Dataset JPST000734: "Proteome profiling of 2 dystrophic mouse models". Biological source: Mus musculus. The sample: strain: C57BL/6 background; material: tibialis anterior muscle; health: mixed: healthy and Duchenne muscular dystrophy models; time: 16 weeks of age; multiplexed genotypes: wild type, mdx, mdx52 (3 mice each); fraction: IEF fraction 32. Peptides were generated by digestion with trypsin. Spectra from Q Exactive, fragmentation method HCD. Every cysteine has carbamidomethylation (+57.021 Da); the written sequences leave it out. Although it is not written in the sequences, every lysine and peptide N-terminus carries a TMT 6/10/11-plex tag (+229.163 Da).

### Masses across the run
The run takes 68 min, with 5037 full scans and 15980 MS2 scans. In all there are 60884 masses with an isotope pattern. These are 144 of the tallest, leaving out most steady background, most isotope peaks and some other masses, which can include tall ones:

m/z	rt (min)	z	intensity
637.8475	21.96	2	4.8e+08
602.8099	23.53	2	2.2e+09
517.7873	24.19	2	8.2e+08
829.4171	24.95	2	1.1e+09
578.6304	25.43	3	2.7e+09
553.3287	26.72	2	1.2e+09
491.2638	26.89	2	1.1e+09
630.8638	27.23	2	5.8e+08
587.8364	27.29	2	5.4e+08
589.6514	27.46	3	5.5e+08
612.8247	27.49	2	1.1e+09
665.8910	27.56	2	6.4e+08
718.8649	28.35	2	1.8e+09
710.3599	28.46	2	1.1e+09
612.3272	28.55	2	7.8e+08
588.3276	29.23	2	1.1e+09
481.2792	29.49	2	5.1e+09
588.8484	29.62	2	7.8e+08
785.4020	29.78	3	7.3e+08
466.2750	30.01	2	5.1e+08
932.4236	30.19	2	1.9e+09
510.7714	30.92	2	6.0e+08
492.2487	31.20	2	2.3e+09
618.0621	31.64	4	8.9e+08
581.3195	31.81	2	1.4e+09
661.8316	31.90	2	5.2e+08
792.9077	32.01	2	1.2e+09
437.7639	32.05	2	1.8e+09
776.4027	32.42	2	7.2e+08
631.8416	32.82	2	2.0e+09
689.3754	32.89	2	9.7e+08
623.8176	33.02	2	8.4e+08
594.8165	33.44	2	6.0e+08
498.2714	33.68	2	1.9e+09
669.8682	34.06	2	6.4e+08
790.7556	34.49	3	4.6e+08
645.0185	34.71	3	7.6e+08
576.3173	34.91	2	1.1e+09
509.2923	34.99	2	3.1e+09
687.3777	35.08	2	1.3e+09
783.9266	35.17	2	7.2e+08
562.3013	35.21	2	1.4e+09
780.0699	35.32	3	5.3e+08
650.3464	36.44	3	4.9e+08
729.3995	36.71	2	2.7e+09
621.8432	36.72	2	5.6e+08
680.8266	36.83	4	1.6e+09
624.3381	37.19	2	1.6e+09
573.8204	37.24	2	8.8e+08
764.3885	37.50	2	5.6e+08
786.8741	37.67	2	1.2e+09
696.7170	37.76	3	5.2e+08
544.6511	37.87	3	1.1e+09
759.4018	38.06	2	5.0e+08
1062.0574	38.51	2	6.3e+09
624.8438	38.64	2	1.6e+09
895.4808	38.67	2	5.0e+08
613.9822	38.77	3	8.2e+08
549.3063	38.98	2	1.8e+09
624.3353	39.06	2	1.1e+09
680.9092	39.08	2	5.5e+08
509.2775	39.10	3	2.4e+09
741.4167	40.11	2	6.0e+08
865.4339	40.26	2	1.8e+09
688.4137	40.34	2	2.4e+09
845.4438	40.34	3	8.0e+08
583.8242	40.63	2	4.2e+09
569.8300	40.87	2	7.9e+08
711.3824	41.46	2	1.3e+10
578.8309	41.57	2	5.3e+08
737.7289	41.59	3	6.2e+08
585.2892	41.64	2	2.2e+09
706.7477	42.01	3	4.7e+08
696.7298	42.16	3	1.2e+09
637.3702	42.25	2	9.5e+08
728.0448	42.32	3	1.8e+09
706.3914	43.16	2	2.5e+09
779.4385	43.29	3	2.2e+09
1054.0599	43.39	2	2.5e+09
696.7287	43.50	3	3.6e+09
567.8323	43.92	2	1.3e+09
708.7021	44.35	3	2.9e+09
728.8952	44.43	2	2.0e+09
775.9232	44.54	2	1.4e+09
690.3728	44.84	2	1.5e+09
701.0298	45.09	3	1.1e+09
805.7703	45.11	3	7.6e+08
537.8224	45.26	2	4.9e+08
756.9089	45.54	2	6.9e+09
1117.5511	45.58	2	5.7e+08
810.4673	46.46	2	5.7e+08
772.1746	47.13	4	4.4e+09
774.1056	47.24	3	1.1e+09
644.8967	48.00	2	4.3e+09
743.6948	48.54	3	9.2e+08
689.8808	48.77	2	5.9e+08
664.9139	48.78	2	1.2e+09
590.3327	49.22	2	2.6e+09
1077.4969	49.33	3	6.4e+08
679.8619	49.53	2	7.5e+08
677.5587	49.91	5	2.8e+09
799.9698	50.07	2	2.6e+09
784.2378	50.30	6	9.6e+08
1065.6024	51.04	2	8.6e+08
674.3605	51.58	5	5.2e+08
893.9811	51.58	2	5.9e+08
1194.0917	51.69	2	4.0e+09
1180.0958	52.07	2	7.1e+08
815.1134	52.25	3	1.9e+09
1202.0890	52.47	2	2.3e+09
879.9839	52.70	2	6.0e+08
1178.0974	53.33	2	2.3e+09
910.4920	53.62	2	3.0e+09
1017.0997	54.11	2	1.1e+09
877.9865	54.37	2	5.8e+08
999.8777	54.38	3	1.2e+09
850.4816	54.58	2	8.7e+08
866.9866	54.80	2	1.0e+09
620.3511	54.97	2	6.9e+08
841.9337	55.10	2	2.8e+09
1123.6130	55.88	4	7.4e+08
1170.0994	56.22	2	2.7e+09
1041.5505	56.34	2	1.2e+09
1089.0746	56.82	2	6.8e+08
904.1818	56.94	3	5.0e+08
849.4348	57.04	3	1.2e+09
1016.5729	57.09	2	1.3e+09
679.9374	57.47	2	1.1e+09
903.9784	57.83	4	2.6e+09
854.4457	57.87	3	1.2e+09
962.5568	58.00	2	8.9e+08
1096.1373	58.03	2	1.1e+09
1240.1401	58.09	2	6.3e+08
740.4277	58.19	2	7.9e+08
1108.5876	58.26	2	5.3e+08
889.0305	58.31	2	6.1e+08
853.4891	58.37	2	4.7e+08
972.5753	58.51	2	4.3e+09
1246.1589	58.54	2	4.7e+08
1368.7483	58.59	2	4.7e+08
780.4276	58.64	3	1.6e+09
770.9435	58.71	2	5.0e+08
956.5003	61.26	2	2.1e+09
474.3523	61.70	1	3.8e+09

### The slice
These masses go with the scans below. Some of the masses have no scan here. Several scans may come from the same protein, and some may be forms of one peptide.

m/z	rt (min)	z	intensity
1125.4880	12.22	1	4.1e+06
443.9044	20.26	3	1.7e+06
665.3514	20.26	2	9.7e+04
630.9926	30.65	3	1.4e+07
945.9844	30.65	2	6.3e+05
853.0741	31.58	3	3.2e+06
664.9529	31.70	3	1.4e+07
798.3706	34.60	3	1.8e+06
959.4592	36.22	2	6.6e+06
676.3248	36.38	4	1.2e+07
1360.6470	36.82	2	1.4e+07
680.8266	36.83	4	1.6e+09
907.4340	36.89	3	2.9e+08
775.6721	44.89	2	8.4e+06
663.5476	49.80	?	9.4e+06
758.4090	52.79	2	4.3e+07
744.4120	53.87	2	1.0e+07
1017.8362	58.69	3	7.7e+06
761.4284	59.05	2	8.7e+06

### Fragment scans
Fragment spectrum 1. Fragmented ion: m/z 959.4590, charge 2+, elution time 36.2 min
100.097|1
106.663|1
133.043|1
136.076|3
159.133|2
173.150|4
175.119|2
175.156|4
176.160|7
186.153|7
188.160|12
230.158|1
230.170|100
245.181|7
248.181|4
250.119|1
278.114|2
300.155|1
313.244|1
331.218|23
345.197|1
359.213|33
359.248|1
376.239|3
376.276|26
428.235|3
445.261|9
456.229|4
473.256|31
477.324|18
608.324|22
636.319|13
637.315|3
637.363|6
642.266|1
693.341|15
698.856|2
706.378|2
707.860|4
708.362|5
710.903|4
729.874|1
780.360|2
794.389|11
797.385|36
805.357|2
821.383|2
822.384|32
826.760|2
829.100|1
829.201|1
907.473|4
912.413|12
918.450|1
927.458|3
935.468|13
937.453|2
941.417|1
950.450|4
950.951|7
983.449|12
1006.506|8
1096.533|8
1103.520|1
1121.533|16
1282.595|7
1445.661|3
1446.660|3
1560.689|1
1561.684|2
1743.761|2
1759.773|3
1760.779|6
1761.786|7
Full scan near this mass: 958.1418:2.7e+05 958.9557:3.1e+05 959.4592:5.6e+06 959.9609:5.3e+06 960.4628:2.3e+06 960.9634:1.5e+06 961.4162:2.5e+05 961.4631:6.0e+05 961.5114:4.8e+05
Call: ENYGELADCCTK (99%)
Source protein: Albumin (Alb, P07724)
Explained peaks: 376.276: y1 | 477.324: y2 | 797.385: y4 | 912.413: y5 | 983.449: y6 | 1096.533: y7 | 1282.595: y9 | 1445.661: y10 | 780.360: y11^2+ | 359.213: b1 | 473.256: b2 | 636.319: b3 | 693.341: b4 | 822.384: b5 | 935.468: b6 | 1006.506: b7 | 1121.533: b8 | 359.248: y1-17 | 456.229: b2-17 | 805.357: b5-17 | 918.450: b6-17 | 1103.520: b8-18 | 331.218: a1 | 445.261: a2 | 608.324: a3 | 794.389: a5 | 907.473: a6 | 950.450: p-18^2+ | 950.951: p-17^2+ | 250.119: int. NY-28 | 278.114: int. NY | 300.155: int. GEL | 133.043: immonium C(cam) | 136.076: immonium Y | 230.170: tag ion | 1446.660: y10 M+1

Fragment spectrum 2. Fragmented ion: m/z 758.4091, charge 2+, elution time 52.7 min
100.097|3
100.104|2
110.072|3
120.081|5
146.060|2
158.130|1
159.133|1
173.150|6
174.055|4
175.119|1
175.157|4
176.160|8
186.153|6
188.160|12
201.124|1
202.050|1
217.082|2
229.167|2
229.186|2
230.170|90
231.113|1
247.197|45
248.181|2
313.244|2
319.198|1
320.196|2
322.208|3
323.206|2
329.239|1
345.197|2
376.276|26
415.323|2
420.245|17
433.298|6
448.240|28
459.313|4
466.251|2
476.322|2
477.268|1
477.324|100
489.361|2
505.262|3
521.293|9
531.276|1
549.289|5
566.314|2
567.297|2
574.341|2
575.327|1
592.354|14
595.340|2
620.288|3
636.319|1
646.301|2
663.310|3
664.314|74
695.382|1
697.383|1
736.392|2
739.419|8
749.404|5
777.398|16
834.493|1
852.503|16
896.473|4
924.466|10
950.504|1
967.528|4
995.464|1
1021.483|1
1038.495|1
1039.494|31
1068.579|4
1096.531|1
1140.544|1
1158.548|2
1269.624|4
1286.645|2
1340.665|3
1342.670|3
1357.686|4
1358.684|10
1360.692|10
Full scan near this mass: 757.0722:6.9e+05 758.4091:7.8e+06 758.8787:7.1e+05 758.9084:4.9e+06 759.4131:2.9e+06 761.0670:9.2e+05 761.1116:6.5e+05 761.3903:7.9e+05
Call: W(diox)TDLFDTK (90%)
Source protein: Tripeptidyl-peptidase 2 (Tpp2, Q64514)
Explained peaks: 376.276: y1 | 477.324: y2 | 592.354: y3 | 739.419: y4 | 852.503: y5 | 967.528: y6 | 1068.579: y7 | 448.240: b1 | 549.289: b2 | 664.314: b3 | 777.398: b4 | 924.466: b5 | 1039.494: b6 | 1140.544: b7 | 459.313: y2-18 | 574.341: y3-18 | 575.327: y3-17 | 834.493: y5-18 | 950.504: y6-17 | 531.276: b2-18 | 646.301: b3-18 | 1021.483: b6-18 | 420.245: a1 | 521.293: a2 | 636.319: a3 | 896.473: a5 | 749.404: p-18^2+ | 217.082: int. TD | 120.081: immonium F | 230.170: tag ion

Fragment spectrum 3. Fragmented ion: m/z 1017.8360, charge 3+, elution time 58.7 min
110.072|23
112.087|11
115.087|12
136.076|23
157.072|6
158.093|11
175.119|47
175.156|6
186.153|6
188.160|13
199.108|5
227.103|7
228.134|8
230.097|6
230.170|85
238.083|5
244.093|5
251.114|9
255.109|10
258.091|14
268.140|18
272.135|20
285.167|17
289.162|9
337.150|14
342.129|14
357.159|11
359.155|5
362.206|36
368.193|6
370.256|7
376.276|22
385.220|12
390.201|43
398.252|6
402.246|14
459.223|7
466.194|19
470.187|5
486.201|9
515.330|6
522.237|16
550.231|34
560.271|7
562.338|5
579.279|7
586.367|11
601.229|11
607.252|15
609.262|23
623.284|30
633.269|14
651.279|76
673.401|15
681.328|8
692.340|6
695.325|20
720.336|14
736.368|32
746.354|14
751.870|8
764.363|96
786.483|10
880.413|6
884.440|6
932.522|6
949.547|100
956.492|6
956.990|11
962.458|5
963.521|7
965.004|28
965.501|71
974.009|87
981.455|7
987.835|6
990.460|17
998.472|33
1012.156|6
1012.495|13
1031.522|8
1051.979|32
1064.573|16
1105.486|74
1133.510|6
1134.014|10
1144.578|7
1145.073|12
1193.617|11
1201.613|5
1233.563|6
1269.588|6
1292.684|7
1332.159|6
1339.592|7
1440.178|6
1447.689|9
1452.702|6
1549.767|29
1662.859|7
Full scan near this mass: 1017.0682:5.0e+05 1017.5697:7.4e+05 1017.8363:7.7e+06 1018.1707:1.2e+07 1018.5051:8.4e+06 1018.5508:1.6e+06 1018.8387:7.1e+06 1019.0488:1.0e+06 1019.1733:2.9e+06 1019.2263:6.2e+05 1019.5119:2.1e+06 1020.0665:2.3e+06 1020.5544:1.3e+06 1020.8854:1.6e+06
Call: CCTLPEDQRLPCVEDYLSAILNR (99%)
Source protein: Albumin (Alb, P07724)
Explained peaks: 175.119: y1 | 289.162: y2 | 402.246: y3 | 515.330: y4 | 586.367: y5 | 673.401: y6 | 786.483: y7 | 949.547: y8 | 1064.573: y9 | 1193.617: y10 | 1292.684: y11 | 1549.767: y13 | 1662.859: y14 | 974.009: y16^2+ | 1031.522: y17^2+ | 1144.578: y19^2+ | 390.201: b1 | 550.231: b2 | 651.279: b3 | 764.363: b4 | 990.460: b6 | 1105.486: b7 | 695.325: b9^2+ | 751.870: b10^2+ | 880.413: b12^2+ | 1051.979: b15^2+ | 1133.510: b16^2+ | 158.093: y1-17 | 272.135: y2-17 | 385.220: y3-17 | 932.522: y8-17 | 965.004: y16-18^2+ | 965.501: y16-17^2+ | 633.269: b3-18 | 746.354: b4-18 | 362.206: a1 | 522.237: a2 | 623.284: a3 | 736.368: a4 | 962.458: a6 | 1012.156: p-17^3+ | 199.108: int. PE-28 | 227.103: int. PE | 228.134: int. LN | 230.097: int. PC-28 | 244.093: int. DQ | 258.091: int. PC | 285.167: int. QR | 342.129: int. PED | 357.159: int. PCV | 398.252: int. QRL | 470.187: int. PEDQ | 486.201: int. PCVE | 601.229: int. PCVED | 112.087: immonium R-17 | 136.076: immonium Y | 230.170: tag ion | 1012.495: p-17^3+ M+1 | 1134.014: b16^2+ M+1 | 1145.073: y19^2+ M+1

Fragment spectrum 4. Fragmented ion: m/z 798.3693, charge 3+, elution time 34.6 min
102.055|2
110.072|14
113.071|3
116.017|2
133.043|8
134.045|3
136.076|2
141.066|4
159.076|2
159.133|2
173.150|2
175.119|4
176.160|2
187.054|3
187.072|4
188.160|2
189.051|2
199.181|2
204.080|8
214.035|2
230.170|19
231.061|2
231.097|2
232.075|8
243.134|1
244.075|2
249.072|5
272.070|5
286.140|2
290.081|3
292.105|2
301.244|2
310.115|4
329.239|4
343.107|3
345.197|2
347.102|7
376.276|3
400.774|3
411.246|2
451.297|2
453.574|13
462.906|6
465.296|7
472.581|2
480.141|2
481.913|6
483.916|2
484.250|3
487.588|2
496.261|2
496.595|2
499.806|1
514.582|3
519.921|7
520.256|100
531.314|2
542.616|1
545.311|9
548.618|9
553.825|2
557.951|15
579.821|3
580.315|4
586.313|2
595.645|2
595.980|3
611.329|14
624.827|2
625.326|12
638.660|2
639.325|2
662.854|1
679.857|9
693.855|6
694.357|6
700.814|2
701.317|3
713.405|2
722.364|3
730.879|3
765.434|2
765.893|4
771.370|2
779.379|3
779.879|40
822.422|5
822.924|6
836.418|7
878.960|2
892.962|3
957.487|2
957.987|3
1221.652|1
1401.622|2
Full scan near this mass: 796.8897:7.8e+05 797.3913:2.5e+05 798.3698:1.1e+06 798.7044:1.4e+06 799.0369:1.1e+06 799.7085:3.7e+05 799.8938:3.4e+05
Call: VNKECCHGDLLECADD (99%)
Source protein: Albumin (Alb, P07724)
Explained peaks: 134.045: y1 | 249.072: y2 | 480.141: y4 | 329.239: b1 | 400.774: b3^2+ | 465.296: b4^2+ | 545.311: b5^2+ | 625.326: b6^2+ | 693.855: b7^2+ | 722.364: b8^2+ | 779.879: b9^2+ | 836.418: b10^2+ | 892.962: b11^2+ | 957.487: b12^2+ | 231.061: y2-18 | 771.370: b9-17^2+ | 301.244: a1 | 286.140: int. GDL | 310.115: int. HGD | 347.102: int. CAD | 102.055: immonium E | 110.072: immonium H | 133.043: immonium C(cam) | 230.170: tag ion | 694.357: b7^2+ M+1 | 957.987: b12^2+ M+1

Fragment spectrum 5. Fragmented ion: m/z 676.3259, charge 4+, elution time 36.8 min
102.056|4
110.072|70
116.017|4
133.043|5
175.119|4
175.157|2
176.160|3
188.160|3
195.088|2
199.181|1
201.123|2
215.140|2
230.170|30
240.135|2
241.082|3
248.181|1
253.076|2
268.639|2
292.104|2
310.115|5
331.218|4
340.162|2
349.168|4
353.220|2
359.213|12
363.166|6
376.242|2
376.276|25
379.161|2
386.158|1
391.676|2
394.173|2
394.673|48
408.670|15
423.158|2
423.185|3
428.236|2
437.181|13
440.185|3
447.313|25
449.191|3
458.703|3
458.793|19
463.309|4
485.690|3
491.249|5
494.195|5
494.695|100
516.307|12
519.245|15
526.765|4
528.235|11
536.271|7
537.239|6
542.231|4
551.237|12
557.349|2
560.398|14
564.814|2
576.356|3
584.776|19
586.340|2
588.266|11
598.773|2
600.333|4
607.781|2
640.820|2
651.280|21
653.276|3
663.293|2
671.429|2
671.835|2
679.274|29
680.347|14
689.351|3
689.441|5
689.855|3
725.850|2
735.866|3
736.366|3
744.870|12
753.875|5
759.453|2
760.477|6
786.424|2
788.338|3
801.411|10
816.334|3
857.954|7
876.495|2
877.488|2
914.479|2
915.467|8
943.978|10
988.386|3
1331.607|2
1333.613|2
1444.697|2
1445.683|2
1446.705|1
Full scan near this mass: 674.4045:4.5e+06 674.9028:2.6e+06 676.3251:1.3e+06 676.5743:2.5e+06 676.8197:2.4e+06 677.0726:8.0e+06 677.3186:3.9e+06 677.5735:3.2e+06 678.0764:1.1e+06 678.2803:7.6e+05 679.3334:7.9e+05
Call: ECCHGDLLECAD(-h2o)DRAELAK (80%) or ECCHGDLLECADD(-h2o)RAELAK (5%)
Source protein: Albumin (Alb, P07724)
Explained peaks (top candidate): 376.276: y1 | 447.313: y2 | 560.398: y3 | 689.441: y4 | 760.477: y5 | 458.793: y6^2+ | 516.307: y7^2+ | 564.814: y8^2+ | 600.333: y9^2+ | 680.347: y10^2+ | 744.870: y11^2+ | 801.411: y12^2+ | 857.954: y13^2+ | 915.467: y14^2+ | 943.978: y15^2+ | 359.213: b1 | 519.245: b2 | 679.274: b3 | 816.334: b4 | 408.670: b4^2+ | 437.181: b5^2+ | 988.386: b6 | 494.695: b6^2+ | 551.237: b7^2+ | 607.781: b8^2+ | 671.429: y4-18 | 671.835: y10-17^2+ | 735.866: y11-18^2+ | 485.690: b6-18^2+ | 542.231: b7-18^2+ | 598.773: b8-18^2+ | 663.293: b9-18^2+ | 331.218: a1 | 491.249: a2 | 651.280: a3 | 788.338: a4 | 195.088: int. HG | 310.115: int. HGD | 102.056: immonium E | 110.072: immonium H | 133.043: immonium C(cam) | 230.170: tag ion | 736.366: y11-18^2+ M+1

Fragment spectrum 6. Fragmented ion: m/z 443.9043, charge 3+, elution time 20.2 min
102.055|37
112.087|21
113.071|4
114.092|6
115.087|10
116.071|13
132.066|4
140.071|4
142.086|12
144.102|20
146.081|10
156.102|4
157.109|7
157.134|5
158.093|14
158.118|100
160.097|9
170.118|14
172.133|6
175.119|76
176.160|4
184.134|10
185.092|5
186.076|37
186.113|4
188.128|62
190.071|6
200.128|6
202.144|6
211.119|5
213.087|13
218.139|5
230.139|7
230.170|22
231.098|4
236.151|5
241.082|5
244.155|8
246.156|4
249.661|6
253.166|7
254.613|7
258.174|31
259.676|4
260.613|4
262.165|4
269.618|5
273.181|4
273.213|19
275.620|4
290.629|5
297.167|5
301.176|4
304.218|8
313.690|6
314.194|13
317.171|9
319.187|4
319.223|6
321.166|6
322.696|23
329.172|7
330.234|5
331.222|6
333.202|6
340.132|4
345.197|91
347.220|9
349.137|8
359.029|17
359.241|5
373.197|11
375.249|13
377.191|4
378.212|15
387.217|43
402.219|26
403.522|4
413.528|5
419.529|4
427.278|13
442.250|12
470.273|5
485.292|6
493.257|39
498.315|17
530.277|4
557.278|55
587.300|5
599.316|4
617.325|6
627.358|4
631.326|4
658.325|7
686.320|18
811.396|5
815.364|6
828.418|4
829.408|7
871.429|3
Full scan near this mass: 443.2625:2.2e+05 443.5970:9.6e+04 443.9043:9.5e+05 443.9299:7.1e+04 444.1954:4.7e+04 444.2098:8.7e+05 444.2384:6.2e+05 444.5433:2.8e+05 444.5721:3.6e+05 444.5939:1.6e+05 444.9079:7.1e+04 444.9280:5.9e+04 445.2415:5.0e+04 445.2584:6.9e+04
Call: DPDEEALRR (99%)
Source protein: LIM domain-binding protein 3 (Ldb3, Q9JKS4)
Explained peaks: 175.119: y1 | 331.222: y2 | 258.174: y4^2+ | 322.696: y5^2+ | 387.217: y6^2+ | 493.257: y8^2+ | 329.172: y8^3+ | 345.197: b1 | 442.250: b2 | 557.278: b3 | 686.320: b4 | 815.364: b5 | 157.109: y1-18 | 158.093: y1-17 | 314.194: y2-17 | 427.278: y3-17 | 498.315: y4-17 | 249.661: y4-17^2+ | 627.358: y5-17 | 313.690: y5-18^2+ | 378.212: y6-18^2+ | 871.429: y7-17 | 658.325: a4 | 470.273: int. EALR | 102.055: immonium E | 112.087: immonium R-17 | 230.170: tag ion

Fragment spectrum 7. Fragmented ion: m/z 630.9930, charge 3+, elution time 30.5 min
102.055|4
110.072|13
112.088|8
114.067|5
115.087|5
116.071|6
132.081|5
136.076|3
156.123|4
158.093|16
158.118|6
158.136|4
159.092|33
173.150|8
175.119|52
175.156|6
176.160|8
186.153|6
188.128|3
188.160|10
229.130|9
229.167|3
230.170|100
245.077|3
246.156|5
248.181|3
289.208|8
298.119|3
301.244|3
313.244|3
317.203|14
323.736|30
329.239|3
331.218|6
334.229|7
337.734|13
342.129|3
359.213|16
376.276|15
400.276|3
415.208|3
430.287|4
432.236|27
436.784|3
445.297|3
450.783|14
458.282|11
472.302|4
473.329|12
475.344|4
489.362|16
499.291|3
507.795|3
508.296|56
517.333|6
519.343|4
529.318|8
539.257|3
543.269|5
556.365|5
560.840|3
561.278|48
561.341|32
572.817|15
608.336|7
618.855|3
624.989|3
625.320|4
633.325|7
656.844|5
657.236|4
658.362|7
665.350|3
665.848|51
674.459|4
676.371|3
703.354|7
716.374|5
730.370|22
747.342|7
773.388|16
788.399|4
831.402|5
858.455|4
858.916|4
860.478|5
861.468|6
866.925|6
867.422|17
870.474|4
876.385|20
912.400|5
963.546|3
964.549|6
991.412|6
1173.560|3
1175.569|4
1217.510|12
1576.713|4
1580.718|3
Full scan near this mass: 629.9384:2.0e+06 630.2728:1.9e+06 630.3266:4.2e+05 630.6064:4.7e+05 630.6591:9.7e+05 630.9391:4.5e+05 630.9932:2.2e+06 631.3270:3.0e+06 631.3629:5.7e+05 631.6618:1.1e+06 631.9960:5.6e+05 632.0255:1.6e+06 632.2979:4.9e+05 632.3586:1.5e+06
Call: SKPEDEADEWAR (99%)
Source protein: LIM domain-binding protein 3 (Ldb3, Q9JKS4)
Explained peaks: 175.119: y1 | 246.156: y2 | 432.236: y3 | 561.278: y4 | 747.342: y6 | 876.385: y7 | 991.412: y8 | 1217.510: y10 | 317.203: b1 | 674.459: b2 | 337.734: b2^2+ | 450.783: b4^2+ | 508.296: b5^2+ | 572.817: b6^2+ | 608.336: b7^2+ | 665.848: b8^2+ | 730.370: b9^2+ | 158.093: y1-17 | 229.130: y2-17 | 415.208: y3-17 | 543.269: y4-18 | 499.291: b5-18^2+ | 656.844: b8-18^2+ | 289.208: a1 | 624.989: p-18^3+ | 625.320: p-17^3+ | 245.077: int. ED | 342.129: int. PED | 657.236: int. PEDEAD | 102.055: immonium E | 112.088: immonium R-17 | 159.092: immonium W | 230.170: tag ion

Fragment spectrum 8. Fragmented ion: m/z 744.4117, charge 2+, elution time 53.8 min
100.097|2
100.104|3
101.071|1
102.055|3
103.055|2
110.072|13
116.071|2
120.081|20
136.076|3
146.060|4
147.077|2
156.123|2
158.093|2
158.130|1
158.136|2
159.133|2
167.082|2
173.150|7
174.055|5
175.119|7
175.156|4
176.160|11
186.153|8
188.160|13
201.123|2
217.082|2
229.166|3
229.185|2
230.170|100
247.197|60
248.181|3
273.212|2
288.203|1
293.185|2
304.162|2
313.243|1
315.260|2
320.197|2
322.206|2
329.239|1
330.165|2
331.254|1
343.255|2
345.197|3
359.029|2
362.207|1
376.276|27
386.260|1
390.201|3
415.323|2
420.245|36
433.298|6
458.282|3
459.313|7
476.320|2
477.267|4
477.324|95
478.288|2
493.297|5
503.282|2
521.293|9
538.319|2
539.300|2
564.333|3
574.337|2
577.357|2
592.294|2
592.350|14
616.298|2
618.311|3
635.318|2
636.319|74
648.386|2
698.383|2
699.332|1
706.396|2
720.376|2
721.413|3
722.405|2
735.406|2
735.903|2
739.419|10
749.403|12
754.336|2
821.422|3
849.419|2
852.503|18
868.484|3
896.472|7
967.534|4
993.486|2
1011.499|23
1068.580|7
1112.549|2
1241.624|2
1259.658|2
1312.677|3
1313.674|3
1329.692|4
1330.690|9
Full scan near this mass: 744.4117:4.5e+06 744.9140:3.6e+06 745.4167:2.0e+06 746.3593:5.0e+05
Relative to scan 2, the neutral mass is about 27.99 Da lighter. Shared peaks include scan 2's y1, y2, y3, y4, y5, y6 and y7. Shifted by that mass: scan 2's b1 to 420.245, b2 to 521.293, b3 to 636.319, b4 to 749.403, b5 to 896.472.
Call: W(kyn)TDLFDTK (90%)
Source protein: Tripeptidyl-peptidase 2 (Tpp2, Q64514)
Explained peaks: 376.276: y1 | 477.324: y2 | 592.350: y3 | 739.419: y4 | 852.503: y5 | 967.534: y6 | 1068.580: y7 | 420.245: b1 | 521.293: b2 | 636.319: b3 | 749.403: b4 | 896.472: b5 | 1011.499: b6 | 1112.549: b7 | 459.313: y2-18 | 574.337: y3-18 | 721.413: y4-18 | 503.282: b2-18 | 618.311: b3-18 | 993.486: b6-18 | 493.297: a2 | 735.406: p-18^2+ | 735.903: p-17^2+ | 217.082: int. TD | 330.165: int. TDL | 120.081: immonium F | 230.170: tag ion

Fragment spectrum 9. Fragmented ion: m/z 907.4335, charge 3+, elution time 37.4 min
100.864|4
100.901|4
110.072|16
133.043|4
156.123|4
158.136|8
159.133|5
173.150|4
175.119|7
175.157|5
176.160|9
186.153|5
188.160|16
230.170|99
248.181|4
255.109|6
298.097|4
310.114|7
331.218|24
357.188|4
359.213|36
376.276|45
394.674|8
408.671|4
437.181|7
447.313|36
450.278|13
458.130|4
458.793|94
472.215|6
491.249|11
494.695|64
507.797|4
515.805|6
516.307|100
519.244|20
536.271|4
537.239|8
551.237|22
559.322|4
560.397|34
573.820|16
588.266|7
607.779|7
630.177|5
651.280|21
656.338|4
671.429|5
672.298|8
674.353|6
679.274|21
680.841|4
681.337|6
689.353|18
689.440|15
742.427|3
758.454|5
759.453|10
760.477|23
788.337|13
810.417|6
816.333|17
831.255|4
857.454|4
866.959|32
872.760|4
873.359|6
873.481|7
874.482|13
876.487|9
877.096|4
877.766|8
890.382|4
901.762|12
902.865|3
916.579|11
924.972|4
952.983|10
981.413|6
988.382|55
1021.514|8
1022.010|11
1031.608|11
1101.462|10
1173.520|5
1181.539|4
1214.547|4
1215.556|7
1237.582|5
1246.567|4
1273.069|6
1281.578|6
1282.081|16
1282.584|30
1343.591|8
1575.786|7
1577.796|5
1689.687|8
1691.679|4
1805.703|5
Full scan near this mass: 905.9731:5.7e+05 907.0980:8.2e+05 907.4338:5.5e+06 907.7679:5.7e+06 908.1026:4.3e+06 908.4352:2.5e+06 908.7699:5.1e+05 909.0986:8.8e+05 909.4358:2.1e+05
Call: ECCHGDLLECADDRAELAK (99%)
Source protein: Albumin (Alb, P07724)
Explained peaks: 376.276: y1 | 447.313: y2 | 560.397: y3 | 689.440: y4 | 760.477: y5 | 916.579: y6 | 458.793: y6^2+ | 1031.608: y7 | 516.307: y7^2+ | 573.820: y8^2+ | 689.353: y10^2+ | 810.417: y12^2+ | 866.959: y13^2+ | 952.983: y15^2+ | 1021.514: y16^2+ | 1181.539: y18^2+ | 359.213: b1 | 519.244: b2 | 679.274: b3 | 816.333: b4 | 408.671: b4^2+ | 873.359: b5 | 437.181: b5^2+ | 988.382: b6 | 494.695: b6^2+ | 1101.462: b7 | 551.237: b7^2+ | 1214.547: b8 | 607.779: b8^2+ | 1343.591: b9 | 672.298: b9^2+ | 1689.687: b12 | 902.865: b13^2+ | 671.429: y4-18 | 450.278: y6-17^2+ | 507.797: y7-17^2+ | 680.841: y10-17^2+ | 331.218: a1 | 491.249: a2 | 651.280: a3 | 788.337: a4 | 901.762: p-17^3+ | 298.097: int. CH | 310.114: int. HGD | 357.188: int. RAE | 458.130: int. CCH | 472.215: int. DRAE | 110.072: immonium H | 133.043: immonium C(cam) | 230.170: tag ion | 681.337: y10-17^2+ M+1 | 1022.010: y16^2+ M+1

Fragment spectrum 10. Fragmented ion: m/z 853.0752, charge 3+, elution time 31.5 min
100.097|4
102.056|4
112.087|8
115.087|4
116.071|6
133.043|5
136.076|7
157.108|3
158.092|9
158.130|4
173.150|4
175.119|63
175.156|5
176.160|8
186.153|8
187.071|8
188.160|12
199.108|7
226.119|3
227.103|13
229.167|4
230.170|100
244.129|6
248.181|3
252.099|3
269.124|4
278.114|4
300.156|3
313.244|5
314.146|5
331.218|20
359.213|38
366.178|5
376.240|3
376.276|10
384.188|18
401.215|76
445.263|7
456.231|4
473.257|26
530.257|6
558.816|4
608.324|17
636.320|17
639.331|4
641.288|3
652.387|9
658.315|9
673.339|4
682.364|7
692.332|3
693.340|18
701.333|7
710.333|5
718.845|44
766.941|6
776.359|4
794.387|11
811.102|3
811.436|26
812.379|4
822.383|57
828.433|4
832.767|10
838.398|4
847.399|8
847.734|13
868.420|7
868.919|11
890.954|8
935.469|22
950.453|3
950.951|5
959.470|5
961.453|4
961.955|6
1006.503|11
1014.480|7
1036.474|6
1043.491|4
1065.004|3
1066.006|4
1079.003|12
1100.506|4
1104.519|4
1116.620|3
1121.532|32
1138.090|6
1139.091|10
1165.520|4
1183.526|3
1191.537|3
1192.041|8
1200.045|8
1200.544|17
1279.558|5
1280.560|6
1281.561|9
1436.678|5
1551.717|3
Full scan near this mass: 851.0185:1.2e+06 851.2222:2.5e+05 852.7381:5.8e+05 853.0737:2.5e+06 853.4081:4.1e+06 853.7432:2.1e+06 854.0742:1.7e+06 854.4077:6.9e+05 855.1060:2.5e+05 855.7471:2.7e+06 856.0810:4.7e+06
Relative to scan 1, the neutral mass is about 639.30 Da heavier. Recurring here: scan 1's b1, b2, b3, b4, b5, b6, b7 and b8. Shifted by that mass: that scan's y2 to 1116.620 (y7 here), y4 to 1436.678 (y9 here), y5 to 1551.717 (y10 here).
Call: ENYGELADCCTKQEPER (99%)
Source protein: Albumin (Alb, P07724)
Explained peaks: 175.119: y1 | 401.215: y3 | 530.257: y4 | 658.315: y5 | 1116.620: y7 | 558.816: y7^2+ | 1436.678: y9 | 718.845: y9^2+ | 1551.717: y10 | 776.359: y10^2+ | 868.420: y12^2+ | 961.453: y14^2+ | 359.213: b1 | 473.257: b2 | 636.320: b3 | 693.340: b4 | 822.383: b5 | 935.469: b6 | 1006.503: b7 | 1121.532: b8 | 1281.561: b9 | 950.453: b12^2+ | 1014.480: b13^2+ | 1079.003: b14^2+ | 1192.041: b16^2+ | 157.108: y1-18 | 158.092: y1-17 | 384.188: y3-17 | 641.288: y5-17 | 710.333: y9-17^2+ | 456.231: b2-17 | 331.218: a1 | 445.263: a2 | 608.324: a3 | 794.387: a5 | 847.399: p-17^3+ | 187.071: int. GE | 199.108: int. EP-28 | 227.103: int. EP | 278.114: int. NY | 300.156: int. GEL | 102.056: immonium E | 112.087: immonium R-17 | 133.043: immonium C(cam) | 136.076: immonium Y | 230.170: tag ion | 847.734: p-17^3+ M+1 | 868.919: y12^2+ M+1 | 950.951: b12^2+ M+1 | 961.955: y14^2+ M+1

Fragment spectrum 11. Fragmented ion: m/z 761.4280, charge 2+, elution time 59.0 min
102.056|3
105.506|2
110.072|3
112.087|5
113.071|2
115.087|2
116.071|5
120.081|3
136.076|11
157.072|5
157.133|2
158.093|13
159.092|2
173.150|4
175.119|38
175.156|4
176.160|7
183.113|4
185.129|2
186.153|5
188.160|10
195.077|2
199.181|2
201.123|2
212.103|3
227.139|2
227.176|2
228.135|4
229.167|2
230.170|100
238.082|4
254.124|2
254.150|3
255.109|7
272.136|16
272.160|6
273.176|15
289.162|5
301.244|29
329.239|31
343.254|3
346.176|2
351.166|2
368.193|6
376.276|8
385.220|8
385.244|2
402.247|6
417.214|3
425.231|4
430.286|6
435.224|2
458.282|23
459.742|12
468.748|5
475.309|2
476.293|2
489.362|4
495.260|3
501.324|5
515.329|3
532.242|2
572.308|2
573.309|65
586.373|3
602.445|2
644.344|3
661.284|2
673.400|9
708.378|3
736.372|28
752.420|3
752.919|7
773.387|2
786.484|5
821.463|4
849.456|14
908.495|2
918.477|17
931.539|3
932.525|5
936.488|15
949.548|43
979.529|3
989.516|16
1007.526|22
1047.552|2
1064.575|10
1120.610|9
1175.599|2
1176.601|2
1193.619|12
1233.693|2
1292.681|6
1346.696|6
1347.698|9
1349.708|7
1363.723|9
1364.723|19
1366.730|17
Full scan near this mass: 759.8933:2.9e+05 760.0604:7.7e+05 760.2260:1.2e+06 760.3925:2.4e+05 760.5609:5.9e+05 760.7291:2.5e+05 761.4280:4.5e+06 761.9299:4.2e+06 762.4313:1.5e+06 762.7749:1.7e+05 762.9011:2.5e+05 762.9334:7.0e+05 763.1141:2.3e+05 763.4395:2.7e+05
Compared with scan 3, the neutral mass is about 1529.64 Da lighter. The peaks in common include that scan's y3, y4, y5, y6, y7, y8, y9 and y10.
Call: VEDYLSAILNR (99%)
Source protein: Albumin (Alb, P07724)
Explained peaks: 175.119: y1 | 289.162: y2 | 402.247: y3 | 515.329: y4 | 586.373: y5 | 673.400: y6 | 786.484: y7 | 949.548: y8 | 1064.575: y9 | 1193.619: y10 | 329.239: b1 | 458.282: b2 | 573.309: b3 | 736.372: b4 | 849.456: b5 | 936.488: b6 | 1007.526: b7 | 1120.610: b8 | 1233.693: b9 | 158.093: y1-17 | 272.136: y2-17 | 385.220: y3-17 | 931.539: y8-18 | 932.525: y8-17 | 1047.552: y9-17 | 1175.599: y10-18 | 1176.601: y10-17 | 918.477: b6-18 | 989.516: b7-18 | 301.244: a1 | 430.286: a2 | 708.378: a4 | 821.463: a5 | 908.495: a6 | 979.529: a7 | 752.420: p-18^2+ | 752.919: p-17^2+ | 157.133: int. AI-28 | 183.113: int. LS-18 | 185.129: int. AI | 199.181: int. IL-28 | 201.123: int. LS | 227.176: int. IL | 228.135: int. LN | 254.150: int. LSA-18 | 272.160: int. LSA | 385.244: int. LSAI | 435.224: int. YLSA | 102.056: immonium E | 112.087: immonium R-17 | 136.076: immonium Y | 230.170: tag ion

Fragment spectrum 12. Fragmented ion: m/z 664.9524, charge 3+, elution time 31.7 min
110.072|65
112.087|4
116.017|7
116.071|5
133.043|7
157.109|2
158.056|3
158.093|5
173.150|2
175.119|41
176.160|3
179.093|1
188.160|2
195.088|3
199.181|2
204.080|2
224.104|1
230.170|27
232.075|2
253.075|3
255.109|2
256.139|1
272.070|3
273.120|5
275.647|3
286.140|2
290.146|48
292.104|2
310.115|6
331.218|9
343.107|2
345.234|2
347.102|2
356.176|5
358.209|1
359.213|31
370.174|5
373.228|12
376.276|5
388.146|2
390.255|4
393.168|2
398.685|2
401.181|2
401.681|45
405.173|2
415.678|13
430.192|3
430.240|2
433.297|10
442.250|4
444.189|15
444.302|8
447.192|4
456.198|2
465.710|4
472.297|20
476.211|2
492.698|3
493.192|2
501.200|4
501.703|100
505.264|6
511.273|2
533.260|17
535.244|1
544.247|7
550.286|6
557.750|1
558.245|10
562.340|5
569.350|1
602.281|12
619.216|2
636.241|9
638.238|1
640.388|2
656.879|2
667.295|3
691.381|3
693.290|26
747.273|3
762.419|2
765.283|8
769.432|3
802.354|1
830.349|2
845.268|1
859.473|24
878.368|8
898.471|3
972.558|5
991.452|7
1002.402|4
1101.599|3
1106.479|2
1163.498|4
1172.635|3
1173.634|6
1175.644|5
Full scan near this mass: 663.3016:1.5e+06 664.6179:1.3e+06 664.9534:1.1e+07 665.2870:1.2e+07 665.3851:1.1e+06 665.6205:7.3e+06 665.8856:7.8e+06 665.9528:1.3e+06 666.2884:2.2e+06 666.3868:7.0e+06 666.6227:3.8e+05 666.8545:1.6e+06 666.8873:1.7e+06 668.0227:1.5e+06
Call: E(me)CCHGDLLECADDR (90%)
Source protein: Albumin (Alb, P07724)
Explained peaks: 175.119: y1 | 290.146: y2 | 405.173: y3 | 476.211: y4 | 636.241: y5 | 765.283: y6 | 878.368: y7 | 991.452: y8 | 1106.479: y9 | 1163.498: y10 | 373.228: b1 | 533.260: b2 | 693.290: b3 | 830.349: b4 | 415.678: b4^2+ | 444.189: b5^2+ | 1002.402: b6 | 501.703: b6^2+ | 558.245: b7^2+ | 157.109: y1-18 | 158.093: y1-17 | 273.120: y2-17 | 388.146: y3-17 | 619.216: y5-17 | 747.273: y6-18 | 492.698: b6-18^2+ | 345.234: a1 | 505.264: a2 | 802.354: a4 | 195.088: int. HG | 204.080: int. CA-28 | 232.075: int. CA | 286.140: int. GDL | 310.115: int. HGD | 347.102: int. CAD | 110.072: immonium H | 112.087: immonium R-17 | 133.043: immonium C(cam) | 230.170: tag ion

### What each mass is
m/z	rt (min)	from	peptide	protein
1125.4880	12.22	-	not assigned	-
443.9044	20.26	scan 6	DPDEEALRR	Ldb3
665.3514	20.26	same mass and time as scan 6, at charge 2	DPDEEALRR	Ldb3
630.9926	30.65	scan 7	SKPEDEADEWAR	Ldb3
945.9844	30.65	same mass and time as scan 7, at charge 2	SKPEDEADEWAR	Ldb3
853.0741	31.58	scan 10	ENYGELADCCTKQEPER	Alb
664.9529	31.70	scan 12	E(me)CCHGDLLECADDR	Alb
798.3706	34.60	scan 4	VNKECCHGDLLECADD	Alb
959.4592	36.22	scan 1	ENYGELADCCTK	Alb
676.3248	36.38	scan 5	ECCHGDLLECAD(-h2o)DRAELAK (site uncertain)	Alb
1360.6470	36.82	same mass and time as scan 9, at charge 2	ECCHGDLLECADDRAELAK	Alb
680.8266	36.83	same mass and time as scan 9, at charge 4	ECCHGDLLECADDRAELAK	Alb
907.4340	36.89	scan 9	ECCHGDLLECADDRAELAK	Alb
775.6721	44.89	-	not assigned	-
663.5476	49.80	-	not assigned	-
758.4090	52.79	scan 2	W(diox)TDLFDTK	Tpp2
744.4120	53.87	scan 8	W(kyn)TDLFDTK	Tpp2
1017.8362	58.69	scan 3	CCTLPEDQRLPCVEDYLSAILNR	Alb
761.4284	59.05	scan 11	VEDYLSAILNR	Alb

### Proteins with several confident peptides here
- Scans 1, 3, 4, 5, 9, 10, 11 and 12: 7 peptides of Albumin (Alb, P07724). These scans cover residues 106-122, 265-286 and 461-483 of its 608 residues.
- Scans 6 and 7: 2 peptides of LIM domain-binding protein 3 (Ldb3, Q9JKS4). These scans cover residues 251-262 and 286-294 of its 723 residues.